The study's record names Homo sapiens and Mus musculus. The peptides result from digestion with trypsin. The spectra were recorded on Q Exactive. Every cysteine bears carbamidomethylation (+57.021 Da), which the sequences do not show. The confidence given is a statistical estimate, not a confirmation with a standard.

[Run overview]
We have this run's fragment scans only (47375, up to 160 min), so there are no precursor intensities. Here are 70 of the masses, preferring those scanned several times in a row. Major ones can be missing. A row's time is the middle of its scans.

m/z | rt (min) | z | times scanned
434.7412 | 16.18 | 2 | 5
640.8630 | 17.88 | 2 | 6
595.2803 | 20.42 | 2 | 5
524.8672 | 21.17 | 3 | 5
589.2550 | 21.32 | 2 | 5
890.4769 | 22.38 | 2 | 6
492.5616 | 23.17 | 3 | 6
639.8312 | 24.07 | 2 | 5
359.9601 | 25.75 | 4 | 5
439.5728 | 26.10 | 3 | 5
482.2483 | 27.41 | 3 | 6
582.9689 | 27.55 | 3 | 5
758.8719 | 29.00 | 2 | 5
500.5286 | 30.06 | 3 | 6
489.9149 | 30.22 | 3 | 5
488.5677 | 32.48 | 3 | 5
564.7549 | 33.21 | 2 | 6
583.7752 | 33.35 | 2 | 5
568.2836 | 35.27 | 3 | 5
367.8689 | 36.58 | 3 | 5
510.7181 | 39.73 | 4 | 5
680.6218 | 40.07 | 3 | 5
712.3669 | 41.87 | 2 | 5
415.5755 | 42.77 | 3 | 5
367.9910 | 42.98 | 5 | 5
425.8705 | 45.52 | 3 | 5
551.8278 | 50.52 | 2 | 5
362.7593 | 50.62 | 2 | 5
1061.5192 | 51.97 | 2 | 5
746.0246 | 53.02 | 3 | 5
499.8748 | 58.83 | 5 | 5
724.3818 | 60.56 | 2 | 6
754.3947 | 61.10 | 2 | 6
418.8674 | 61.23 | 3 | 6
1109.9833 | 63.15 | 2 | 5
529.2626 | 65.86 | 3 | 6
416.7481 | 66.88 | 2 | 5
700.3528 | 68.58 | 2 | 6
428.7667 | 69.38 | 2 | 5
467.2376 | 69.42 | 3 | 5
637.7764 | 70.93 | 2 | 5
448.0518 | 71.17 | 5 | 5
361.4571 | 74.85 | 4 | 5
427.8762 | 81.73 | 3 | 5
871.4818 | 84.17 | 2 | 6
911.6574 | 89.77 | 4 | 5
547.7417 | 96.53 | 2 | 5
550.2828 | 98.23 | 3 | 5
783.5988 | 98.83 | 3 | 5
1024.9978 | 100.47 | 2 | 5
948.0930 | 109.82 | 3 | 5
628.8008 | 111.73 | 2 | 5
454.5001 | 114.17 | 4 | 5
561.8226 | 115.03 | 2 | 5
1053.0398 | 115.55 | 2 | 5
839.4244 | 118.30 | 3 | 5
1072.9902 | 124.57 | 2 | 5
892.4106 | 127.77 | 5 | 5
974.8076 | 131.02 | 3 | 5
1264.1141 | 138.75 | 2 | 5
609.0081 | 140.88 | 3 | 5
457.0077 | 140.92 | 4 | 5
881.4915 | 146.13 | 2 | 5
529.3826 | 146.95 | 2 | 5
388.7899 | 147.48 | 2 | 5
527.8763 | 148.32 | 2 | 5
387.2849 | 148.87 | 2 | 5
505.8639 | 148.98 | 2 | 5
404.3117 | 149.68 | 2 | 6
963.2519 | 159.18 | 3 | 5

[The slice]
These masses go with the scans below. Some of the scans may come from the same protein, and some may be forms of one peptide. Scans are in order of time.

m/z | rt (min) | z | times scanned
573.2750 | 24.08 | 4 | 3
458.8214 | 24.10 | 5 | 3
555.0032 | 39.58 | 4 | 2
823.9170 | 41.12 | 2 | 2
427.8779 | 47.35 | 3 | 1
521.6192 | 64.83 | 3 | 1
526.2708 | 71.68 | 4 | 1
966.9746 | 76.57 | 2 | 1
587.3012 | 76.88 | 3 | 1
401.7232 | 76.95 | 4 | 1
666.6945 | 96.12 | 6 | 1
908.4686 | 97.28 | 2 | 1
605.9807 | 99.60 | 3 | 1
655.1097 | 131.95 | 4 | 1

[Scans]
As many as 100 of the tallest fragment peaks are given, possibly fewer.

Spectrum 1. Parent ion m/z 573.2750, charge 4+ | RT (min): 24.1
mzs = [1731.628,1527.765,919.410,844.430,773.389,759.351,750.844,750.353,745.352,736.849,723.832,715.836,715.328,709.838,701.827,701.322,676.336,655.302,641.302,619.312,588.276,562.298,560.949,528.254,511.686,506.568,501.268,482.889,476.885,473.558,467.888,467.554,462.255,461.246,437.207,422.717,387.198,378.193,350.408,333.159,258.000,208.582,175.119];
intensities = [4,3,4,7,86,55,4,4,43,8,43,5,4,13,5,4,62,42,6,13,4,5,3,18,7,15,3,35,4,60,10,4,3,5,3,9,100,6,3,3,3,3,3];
Fragment annotation:
y1	175.119
y4	461.246
y5	562.298
y6	619.312
y7	676.336
y8	773.389
y8^2+	387.198
y9	844.430
y9^2+	422.717
y17^3+	588.276
b5	528.254
b6^2+	333.159
b12^2+	655.302
b12^3+	437.207
b13^2+	723.832
b13^3+	482.889
b14^2+	759.351
b14^3+	506.568
y8-H2O^2+	378.193
b14-NH3^2+	750.844
Ranked matches: {"AQRGDHSSREQGHAPGGTSQAR": "90%"}

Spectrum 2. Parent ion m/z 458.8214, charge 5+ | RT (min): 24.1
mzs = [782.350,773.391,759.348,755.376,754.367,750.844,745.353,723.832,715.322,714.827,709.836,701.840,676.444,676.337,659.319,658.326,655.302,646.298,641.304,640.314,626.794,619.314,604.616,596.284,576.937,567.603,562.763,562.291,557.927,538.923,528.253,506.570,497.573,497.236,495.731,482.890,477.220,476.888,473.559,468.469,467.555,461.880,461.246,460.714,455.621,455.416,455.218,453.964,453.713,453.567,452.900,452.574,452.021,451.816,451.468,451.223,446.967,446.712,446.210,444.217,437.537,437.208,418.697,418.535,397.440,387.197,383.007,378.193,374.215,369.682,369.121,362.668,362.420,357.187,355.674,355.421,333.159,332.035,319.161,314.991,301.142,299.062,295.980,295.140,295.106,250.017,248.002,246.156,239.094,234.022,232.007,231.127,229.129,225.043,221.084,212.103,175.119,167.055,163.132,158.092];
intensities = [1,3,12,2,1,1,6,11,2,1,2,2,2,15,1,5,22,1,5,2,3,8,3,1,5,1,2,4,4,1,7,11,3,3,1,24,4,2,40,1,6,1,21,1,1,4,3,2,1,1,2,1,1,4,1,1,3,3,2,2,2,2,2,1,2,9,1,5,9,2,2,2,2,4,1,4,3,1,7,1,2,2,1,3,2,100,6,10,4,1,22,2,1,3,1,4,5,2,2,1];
Same neutral mass as scan 1, at another charge and at about the same time. Recurring here: that scan's b14^3+, y1, y4, y5, y6, y7, y8 and y8^2+.
Fragment annotation:
y1	175.119
y2	246.156
y3	374.215
y4	461.246
y4^2+	231.127
y5	562.291
y6	619.314
y7	676.337
y8	773.391
y8^2+	387.197
b5	528.253
b6^2+	333.159
b10^2+	562.763
b11^2+	626.794
b12^2+	655.302
b12^3+	437.208
b13^2+	723.832
b13^3+	482.890
b14^2+	759.348
b14^3+	506.570
b15^3+	538.923
b16^3+	557.927
b17^3+	576.937
y1-NH3	158.092
y2-NH3	229.129
y3-NH3	357.187
y4-NH3	444.217
y7-H2O	658.326
y8-H2O	755.376
y8-H2O^2+	378.193
b12-H2O^2+	646.298
b13-H2O^2+	714.827
b13-NH3^2+	715.322
b14-NH3^2+	750.844
p-H2O^5+	455.218
p-NH3^5+	455.416
internal PGG	212.103
p-NH3^5+ M+1	455.621
Ranked matches: {"AQRGDHSSREQGHAPGGTSQAR": "99%"}

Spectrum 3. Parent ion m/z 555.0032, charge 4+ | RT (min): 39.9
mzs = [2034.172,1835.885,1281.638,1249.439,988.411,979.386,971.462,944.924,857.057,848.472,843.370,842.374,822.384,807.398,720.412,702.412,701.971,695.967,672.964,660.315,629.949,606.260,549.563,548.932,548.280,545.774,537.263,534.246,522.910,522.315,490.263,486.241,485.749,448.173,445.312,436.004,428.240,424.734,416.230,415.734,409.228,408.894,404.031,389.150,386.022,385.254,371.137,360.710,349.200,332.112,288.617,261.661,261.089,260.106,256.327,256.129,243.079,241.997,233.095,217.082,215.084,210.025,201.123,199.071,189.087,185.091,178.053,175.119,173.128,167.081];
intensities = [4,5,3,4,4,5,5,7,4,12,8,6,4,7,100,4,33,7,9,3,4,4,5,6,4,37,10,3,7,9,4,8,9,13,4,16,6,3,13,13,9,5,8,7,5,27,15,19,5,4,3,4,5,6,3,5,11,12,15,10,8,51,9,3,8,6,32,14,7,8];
Fragment annotation:
y4	445.312
y6^2+	349.200
y8^2+	428.240
y9^2+	485.749
y15^2+	822.384
y17^3+	629.949
y18^3+	672.964
y19^3+	701.971
b2	201.123
b18^2+	979.386
a2	173.128
Ranked matches: {"ISEDETERN[Deamidated]GDDGTHDKGLK": "75%"}

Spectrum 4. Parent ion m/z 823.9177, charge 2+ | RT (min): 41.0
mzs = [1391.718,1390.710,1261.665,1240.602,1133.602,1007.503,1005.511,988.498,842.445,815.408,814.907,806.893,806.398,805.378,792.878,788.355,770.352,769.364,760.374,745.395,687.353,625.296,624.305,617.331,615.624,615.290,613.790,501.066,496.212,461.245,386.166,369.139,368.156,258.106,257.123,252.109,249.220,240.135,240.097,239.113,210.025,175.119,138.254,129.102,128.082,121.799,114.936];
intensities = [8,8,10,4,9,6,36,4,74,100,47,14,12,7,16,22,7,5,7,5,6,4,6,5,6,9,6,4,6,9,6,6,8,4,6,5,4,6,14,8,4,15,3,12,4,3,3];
Fragment annotation:
y1	175.119
y4	461.245
y6	617.331
y7	745.395
y8	842.445
y9	1005.511
y10	1133.602
y11	1261.665
y12	1390.710
b2	257.123
b3	386.166
b6	805.378
b2-H2O	239.113
b2-NH3	240.097
b3-H2O	368.156
b3-NH3	369.139
b4-H2O	496.212
b5-H2O	624.305
b5-NH3	625.296
b6-NH3	788.355
b11-NH3	1240.602
p-H2O^2+	814.907
p-NH3^2+	815.408
internal QE	258.106
y12 M+1	1391.718
Ranked matches: {"QQEQKYPQGVASQR": "99%"}

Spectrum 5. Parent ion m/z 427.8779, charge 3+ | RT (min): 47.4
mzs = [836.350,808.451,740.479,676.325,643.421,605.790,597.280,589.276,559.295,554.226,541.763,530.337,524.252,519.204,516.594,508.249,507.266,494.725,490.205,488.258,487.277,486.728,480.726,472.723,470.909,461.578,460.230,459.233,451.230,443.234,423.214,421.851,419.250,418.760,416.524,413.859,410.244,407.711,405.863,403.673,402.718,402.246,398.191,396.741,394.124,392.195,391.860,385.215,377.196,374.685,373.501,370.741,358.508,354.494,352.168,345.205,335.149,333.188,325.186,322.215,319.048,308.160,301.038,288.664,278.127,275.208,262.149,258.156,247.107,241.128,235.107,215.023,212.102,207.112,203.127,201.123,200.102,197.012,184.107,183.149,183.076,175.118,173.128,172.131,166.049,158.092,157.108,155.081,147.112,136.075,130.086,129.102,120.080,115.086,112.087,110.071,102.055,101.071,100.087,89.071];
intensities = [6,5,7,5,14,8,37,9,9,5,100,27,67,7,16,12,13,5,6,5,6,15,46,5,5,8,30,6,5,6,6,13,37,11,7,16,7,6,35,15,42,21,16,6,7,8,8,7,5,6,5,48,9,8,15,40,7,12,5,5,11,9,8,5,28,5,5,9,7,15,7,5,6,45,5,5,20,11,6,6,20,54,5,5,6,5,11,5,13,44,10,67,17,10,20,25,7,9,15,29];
Fragment annotation:
y1	175.118
y2	262.149
y5^2+	288.664
y6^2+	345.205
y7^2+	402.718
y8^2+	460.230
y9^2+	541.763
y10^2+	605.790
b2	200.102
y1-H2O	157.108
y1-NH3	158.092
y4-NH3	488.258
y5-NH3	559.295
y8-H2O^2+	451.230
y10-NH3^2+	597.280
b2-NH3	183.076
internal YDD	394.124
imm. Q	101.071
imm. R-NH3	112.087
imm. Y	136.075
Ranked matches: {"AQYDDIASRSR": "99%"}

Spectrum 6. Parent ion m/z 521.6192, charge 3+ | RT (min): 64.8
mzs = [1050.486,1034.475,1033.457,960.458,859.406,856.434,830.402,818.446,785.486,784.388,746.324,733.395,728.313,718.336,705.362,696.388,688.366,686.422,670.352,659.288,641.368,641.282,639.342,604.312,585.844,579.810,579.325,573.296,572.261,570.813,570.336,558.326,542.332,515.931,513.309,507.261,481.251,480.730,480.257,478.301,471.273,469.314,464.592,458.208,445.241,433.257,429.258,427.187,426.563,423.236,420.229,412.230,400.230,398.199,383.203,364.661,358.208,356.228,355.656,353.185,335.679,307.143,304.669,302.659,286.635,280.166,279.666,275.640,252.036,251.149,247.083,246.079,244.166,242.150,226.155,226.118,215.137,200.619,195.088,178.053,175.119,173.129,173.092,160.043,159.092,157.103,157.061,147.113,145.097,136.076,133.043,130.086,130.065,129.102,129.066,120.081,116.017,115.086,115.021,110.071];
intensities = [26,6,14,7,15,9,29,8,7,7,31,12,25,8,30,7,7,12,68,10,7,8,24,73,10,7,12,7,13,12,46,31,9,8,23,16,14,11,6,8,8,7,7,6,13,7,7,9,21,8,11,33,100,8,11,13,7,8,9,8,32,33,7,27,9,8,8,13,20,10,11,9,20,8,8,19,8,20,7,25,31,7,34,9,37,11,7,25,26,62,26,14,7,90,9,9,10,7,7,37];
Fragment annotation:
y1	147.113
y2	244.166
y3	358.208
y4	445.241
y5	573.296
y6	670.352
y6^2+	335.679
y7	856.434
y10^2+	570.813
y11^2+	639.342
y11^3+	426.563
b2	173.092
b4	423.236
b5	480.257
b6	579.325
y1-H2O	129.102
y1-NH3	130.086
y2-H2O	226.155
a2	145.097
internal GVKW	471.273
imm. H	110.071
imm. W	159.092
Ranked matches: {"TALHGVKWPQSNPK": "99%"}

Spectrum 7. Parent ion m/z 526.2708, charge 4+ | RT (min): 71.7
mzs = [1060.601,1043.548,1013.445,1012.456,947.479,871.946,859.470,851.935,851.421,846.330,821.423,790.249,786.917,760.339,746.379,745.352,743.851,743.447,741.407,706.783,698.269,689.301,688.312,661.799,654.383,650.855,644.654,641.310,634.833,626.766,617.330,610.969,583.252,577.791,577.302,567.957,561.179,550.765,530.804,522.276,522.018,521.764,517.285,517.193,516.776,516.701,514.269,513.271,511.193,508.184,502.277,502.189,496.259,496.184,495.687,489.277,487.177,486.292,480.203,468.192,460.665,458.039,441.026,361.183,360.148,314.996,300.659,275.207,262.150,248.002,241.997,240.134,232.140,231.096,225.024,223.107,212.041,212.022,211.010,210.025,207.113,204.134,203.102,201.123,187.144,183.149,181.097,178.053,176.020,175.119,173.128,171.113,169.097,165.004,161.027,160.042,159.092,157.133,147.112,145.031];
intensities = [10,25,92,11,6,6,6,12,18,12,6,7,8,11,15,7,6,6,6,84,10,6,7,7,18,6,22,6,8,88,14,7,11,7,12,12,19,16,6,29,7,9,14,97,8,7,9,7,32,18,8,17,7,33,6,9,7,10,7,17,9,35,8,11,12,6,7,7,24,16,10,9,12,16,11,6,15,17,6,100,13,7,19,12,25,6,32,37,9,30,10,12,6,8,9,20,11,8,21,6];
Fragment annotation:
y1	175.119
y2	232.140
y3	361.183
y3^2+	181.097
y4	489.277
y5	617.330
y6	746.379
y7	859.470
y9	1043.548
y9^2+	522.276
y13^2+	786.917
y14^3+	567.957
y15^3+	610.969
y16^3+	644.654
b2	171.113
y5-NH3^2+	300.659
y9-H2O^2+	513.271
y10-H2O^2+	577.302
y10-NH3^2+	577.791
p-H2O^4+	521.764
p-NH3^4+	522.018
Ranked matches: {"GITEECLKQPSLEQKEGR": "99%"}

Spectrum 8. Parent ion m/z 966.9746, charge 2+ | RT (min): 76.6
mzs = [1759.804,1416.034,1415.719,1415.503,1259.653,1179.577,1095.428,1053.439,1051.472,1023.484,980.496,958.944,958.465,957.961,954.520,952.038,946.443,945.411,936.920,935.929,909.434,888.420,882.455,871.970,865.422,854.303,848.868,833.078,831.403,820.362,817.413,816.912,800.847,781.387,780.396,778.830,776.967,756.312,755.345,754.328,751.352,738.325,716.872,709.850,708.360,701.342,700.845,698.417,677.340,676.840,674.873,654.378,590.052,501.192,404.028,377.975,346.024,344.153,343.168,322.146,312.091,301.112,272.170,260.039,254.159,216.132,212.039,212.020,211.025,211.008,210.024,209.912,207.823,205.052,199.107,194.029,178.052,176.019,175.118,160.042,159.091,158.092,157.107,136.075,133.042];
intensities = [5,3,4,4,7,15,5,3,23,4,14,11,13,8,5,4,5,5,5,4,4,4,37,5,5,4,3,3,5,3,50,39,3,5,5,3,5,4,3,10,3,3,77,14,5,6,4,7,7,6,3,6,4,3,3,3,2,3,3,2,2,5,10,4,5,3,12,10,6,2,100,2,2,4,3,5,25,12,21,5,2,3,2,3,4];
Fragment annotation: nothing assigned
Ranked matches: unknown

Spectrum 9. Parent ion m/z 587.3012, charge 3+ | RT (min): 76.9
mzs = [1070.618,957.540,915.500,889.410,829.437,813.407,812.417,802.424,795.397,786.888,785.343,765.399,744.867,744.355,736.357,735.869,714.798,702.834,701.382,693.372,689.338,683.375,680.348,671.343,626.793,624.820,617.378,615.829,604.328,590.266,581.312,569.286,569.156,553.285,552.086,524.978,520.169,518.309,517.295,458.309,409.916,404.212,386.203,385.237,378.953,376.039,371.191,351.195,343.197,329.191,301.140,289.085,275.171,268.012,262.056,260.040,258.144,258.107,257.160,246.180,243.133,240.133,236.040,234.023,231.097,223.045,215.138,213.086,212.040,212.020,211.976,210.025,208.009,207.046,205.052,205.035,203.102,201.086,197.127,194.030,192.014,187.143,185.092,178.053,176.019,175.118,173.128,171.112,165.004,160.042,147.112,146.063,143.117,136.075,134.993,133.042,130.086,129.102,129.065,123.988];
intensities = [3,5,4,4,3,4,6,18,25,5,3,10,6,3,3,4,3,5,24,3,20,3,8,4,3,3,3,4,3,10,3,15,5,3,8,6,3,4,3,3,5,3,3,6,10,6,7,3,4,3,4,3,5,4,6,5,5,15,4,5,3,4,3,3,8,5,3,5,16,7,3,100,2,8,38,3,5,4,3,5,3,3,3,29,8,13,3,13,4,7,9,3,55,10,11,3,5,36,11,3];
Relative to scan 7, this peptide measures about 342.17 Da lighter. Shared peaks include scan 7's b2. Shifted by that mass, divided by the ion's charge: that scan's y6 to 404.212 (y3 here), y7 to 517.295 (y4 here), y9 to 701.382 (y6 here), y9^2+ to 351.195 (y6^2+ here), y13^2+ to 615.829 (y10^2+ here).
Fragment annotation:
y1	147.112
y2	275.171
y3	404.212
y4	517.295
y5	604.328
y6	701.382
y6^2+	351.195
y7	829.437
y8	957.540
y9	1070.618
y10^2+	615.829
y11^2+	680.348
y12^2+	744.867
y13^2+	795.397
b2	171.112
y1-H2O	129.102
y1-NH3	130.086
y2-H2O	257.160
y2-NH3	258.144
y3-H2O	386.203
y6-H2O	683.375
y7-NH3	812.417
y11-H2O^2+	671.343
y12-H2O^2+	735.869
y12-NH3^2+	736.357
y13-NH3^2+	786.888
b7-H2O	785.343
a2	143.117
internal LEQ	371.191
internal TEEC	520.169
imm. C(cam)	133.042
Ranked matches: {"GITEECLKQPSLEQK": "99%"}

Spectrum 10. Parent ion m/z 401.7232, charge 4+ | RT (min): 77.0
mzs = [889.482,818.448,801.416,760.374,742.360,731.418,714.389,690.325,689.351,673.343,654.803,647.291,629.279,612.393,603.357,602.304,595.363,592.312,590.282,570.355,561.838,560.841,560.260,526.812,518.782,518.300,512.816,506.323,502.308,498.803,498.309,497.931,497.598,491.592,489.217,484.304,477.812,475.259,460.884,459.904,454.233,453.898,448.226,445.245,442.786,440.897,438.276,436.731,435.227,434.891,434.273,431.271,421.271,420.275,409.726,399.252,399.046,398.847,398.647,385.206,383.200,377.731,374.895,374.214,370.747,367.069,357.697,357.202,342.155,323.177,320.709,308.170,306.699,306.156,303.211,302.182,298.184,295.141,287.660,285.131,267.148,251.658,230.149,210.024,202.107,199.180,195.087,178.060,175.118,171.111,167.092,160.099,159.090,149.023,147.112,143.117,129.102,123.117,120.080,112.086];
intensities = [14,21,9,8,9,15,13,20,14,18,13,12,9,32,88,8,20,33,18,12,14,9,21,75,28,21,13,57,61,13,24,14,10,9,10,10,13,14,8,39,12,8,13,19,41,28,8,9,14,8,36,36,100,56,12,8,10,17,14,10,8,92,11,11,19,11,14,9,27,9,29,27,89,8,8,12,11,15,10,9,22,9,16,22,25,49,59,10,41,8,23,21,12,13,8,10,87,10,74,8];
Fragment annotation:
y1	147.112
y2	303.211
y3	431.271
y4	502.308
y4^2+	251.658
y5	603.357
y5^2+	302.182
y6	731.418
y7	818.448
y7^2+	409.726
y8	889.482
y8^2+	445.245
y9^2+	518.782
y10^2+	592.312
y11^3+	440.897
y12^2+	689.351
y12^3+	459.904
y13^3+	497.598
y1-H2O	129.102
y6-NH3	714.389
y6-H2O^2+	357.202
y6-NH3^2+	357.697
y7-NH3	801.416
y8-NH3^2+	436.731
a2	199.180
internal IGH	308.170
internal GHF	342.155
imm. R-NH3	112.086
imm. F	120.080
y13^3+ M+1	497.931
Ranked matches: {"IIGHFFASQTAQRK": "99%"}

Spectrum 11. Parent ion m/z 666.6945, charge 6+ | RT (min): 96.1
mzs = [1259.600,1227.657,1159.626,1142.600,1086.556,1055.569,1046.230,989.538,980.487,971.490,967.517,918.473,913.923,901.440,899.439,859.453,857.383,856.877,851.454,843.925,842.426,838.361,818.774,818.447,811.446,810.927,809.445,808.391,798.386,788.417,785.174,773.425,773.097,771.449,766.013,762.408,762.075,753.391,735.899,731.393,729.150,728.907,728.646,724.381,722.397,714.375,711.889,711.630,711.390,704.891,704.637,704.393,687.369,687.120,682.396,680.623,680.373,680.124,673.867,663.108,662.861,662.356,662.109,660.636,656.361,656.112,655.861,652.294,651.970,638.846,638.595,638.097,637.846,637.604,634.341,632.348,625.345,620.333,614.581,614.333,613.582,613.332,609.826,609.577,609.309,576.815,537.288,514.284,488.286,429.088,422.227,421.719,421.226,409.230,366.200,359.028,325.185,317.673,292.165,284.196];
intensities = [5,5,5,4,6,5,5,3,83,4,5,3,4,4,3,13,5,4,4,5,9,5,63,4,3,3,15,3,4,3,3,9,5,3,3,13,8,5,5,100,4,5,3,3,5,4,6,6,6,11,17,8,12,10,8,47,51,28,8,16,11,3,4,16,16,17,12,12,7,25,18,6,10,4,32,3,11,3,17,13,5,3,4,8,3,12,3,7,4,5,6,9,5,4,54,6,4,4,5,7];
Fragment annotation:
y3	409.230
y4	537.288
y5	634.341
y5^2+	317.673
y6	731.393
y6^2+	366.200
y7	859.453
y9	1055.569
y10^2+	576.815
y11^2+	625.345
y12^2+	673.867
y13^2+	722.397
y14^3+	514.284
b3	284.196
b9	967.517
b21^2+	1159.626
b23^3+	851.454
b29^3+	1046.230
y7-NH3	842.426
y7-NH3^2+	421.719
y14-NH3^2+	762.408
internal PPP	292.165
internal PVQ	325.185
internal PPPPV	488.286
Ranked matches: {"GLLVDRPSETKTEEQ[Deamidated]GIPRPLHPPPPPPVQPPQHPR": "20%", "GLLVDRPSETKTEEQGIPRPLHPPPPPPVQPPQHPR selected as M+1": "15%"}

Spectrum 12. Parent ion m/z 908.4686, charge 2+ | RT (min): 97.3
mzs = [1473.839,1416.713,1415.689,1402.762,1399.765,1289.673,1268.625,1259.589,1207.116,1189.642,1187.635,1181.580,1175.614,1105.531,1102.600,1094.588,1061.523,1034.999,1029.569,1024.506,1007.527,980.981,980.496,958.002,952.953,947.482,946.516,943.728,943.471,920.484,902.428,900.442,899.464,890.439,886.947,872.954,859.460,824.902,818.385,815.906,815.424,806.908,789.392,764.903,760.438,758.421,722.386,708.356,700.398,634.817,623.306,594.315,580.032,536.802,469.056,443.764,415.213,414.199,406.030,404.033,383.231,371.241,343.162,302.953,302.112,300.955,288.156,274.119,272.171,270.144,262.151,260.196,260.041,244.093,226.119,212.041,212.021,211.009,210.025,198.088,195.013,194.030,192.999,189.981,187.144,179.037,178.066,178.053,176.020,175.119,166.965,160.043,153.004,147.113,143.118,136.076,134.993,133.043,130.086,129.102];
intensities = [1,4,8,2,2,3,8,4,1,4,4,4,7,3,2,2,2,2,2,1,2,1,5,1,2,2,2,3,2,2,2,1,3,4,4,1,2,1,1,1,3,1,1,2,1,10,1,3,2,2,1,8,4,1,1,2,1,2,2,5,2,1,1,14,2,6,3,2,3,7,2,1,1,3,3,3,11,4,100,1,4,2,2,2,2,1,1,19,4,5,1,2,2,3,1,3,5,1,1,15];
Fragment annotation:
y1	175.119
y2	262.151
y8	920.484
y9	1007.527
y11	1181.580
y12	1268.625
y12^2+	634.817
y13	1415.689
y13^2+	708.356
y14^2+	764.903
y15^2+	815.424
b3	288.156
b7	722.386
y15-NH3^2+	806.908
b3-H2O	270.144
b4-H2O	383.231
p-H2O^2+	899.464
imm. C(cam)	133.043
Ranked matches: {"VSTIFSSSSCKLSGLSR": "90%"}

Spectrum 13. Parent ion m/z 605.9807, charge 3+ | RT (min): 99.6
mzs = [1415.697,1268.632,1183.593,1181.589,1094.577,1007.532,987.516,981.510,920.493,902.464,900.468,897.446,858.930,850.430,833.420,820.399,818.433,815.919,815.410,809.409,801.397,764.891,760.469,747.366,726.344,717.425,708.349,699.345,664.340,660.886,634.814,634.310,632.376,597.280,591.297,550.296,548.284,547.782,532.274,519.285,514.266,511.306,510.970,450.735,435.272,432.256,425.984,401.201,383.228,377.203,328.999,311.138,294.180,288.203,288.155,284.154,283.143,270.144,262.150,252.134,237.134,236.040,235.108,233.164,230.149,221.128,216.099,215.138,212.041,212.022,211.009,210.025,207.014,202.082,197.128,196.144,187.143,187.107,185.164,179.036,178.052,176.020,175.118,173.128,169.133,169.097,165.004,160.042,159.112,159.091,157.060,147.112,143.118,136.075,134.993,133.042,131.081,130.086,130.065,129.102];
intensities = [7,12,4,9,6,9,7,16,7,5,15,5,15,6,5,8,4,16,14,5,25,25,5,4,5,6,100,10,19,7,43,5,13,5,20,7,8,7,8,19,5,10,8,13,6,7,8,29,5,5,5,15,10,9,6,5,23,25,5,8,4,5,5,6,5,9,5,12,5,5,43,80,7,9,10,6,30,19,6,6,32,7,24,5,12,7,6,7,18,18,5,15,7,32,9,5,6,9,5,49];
Same neutral mass as scan 12, at another charge, but 2 min later. Recurring here: scan 12's y9, y11, y12, y12^2+, y13, y13^2+, y14^2+ and y15^2+.
Fragment annotation:
y1	175.118
y2	262.150
y4	432.256
y5	519.285
y6	632.376
y7	760.469
y8	920.493
y9	1007.532
y10	1094.577
y10^2+	547.782
y11	1181.589
y11^2+	591.297
y12	1268.632
y12^2+	634.814
y13	1415.697
y13^2+	708.349
y14^2+	764.891
y15^2+	815.410
y16^2+	858.930
b2	187.107
b3	288.155
b8	809.409
y13-H2O^2+	699.345
y16-NH3^2+	850.430
b2-H2O	169.097
b3-H2O	270.144
b4-H2O	383.228
a2	159.112
imm. C(cam)	133.042
y10^2+ M+1	548.284
y15^2+ M+1	815.919
Ranked matches: {"VSTIFSSSSCKLSGLSR": "99%"}

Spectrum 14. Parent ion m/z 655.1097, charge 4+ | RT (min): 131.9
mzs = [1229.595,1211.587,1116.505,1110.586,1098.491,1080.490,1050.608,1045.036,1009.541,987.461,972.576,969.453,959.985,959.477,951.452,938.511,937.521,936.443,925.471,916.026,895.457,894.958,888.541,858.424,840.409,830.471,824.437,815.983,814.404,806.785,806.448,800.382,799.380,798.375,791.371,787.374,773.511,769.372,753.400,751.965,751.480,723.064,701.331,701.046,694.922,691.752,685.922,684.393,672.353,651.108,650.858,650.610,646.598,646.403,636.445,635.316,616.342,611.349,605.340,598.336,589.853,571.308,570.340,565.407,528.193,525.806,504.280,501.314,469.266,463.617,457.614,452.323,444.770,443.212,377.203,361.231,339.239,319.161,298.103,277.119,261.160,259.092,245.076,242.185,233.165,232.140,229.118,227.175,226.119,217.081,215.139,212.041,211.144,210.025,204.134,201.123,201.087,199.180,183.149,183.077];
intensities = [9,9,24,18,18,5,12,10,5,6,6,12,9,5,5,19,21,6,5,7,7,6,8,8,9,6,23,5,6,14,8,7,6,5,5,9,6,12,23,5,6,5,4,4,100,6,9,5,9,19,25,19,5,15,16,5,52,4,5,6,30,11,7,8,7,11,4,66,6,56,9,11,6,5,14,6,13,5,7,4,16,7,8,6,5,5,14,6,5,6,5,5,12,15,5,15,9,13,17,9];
Fragment annotation:
y2	232.140
y5	501.314
y6	616.342
y7	753.400
y7^2+	377.203
y8	824.437
y9	937.521
y9^2+	469.266
y10	1050.608
y10^2+	525.806
y11^2+	589.853
y13^2+	694.922
y13^3+	463.617
y15^2+	815.983
y17^2+	916.026
y18^2+	972.576
y22^3+	806.448
b2	201.087
b8	858.424
b9	987.461
b10	1116.505
b11	1229.595
b2-H2O	183.077
b3-H2O	298.103
b5-H2O	528.193
b7-H2O	769.372
b8-H2O	840.409
b9-H2O	969.453
b10-H2O	1098.491
b11-H2O	1211.587
p-H2O^4+	650.610
p-NH3^4+	650.858
internal IP-CO	183.149
internal IL-CO	199.180
internal IP	211.144
internal DE-CO	217.081
internal IL	227.175
internal KL	242.185
internal DE	245.076
internal EE	259.092
internal PLK	339.239
internal LAEE	443.212
internal IPLK	452.323
internal PLKIL	565.407
internal PLKILA	636.445
p-NH3^4+ M+1	651.108
y22^3+ M+1	806.785
Ranked matches: {"EADETKLAEEIPLKILAHN[Deamidated]GLVGR": "99%"}

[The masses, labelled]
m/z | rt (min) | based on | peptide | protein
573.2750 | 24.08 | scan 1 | AQRGDHSSREQGHAPGGTSQAR | IGF2BP2
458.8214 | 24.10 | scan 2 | AQRGDHSSREQGHAPGGTSQAR | IGF2BP2
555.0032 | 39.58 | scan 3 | ISEDETERN[Deamidated]GDDGTHDKGLK (uncertain) | ACIN1, if the peptide is right
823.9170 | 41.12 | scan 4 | QQEQKYPQGVASQR | IGF2BP2
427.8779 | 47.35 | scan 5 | AQYDDIASRSR | -
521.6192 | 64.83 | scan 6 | TALHGVKWPQSNPK | ACIN1
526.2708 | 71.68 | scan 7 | GITEECLKQPSLEQKEGR | ACIN1
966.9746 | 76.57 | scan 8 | unassigned | -
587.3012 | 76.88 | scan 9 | GITEECLKQPSLEQK | ACIN1
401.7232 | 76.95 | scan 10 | IIGHFFASQTAQRK | IGF2BP2
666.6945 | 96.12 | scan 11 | GLLVDRPSETKTEEQ[Deamidated]GIPRPLHPPPPPPVQPPQHPR (only a guess) | ACIN1, if the peptide is right
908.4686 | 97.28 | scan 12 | VSTIFSSSSCKLSGLSR | -
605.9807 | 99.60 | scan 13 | VSTIFSSSSCKLSGLSR | -
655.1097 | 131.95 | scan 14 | EADETKLAEEIPLKILAHN[Deamidated]GLVGR | IGF2BP2

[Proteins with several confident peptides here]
- Scans 1, 2, 4, 10 and 14: 4 peptides of Insulin-like growth factor 2 mRNA-binding protein 2 (IGF2BP2, Q9Y6M1, Homo sapiens). These scans cover residues 169-190, 265-288, 561-574 and 584-597 of its 599 residues.
- Scans 6, 7 and 9: 3 peptides of Apoptotic chromatin condensation inducer in the nucleus (ACIN1, Q9UKV3, Homo sapiens). These scans cover residues 541-558 and 1067-1080 of its 1341 residues. Scans 3 and 11 may belong here too.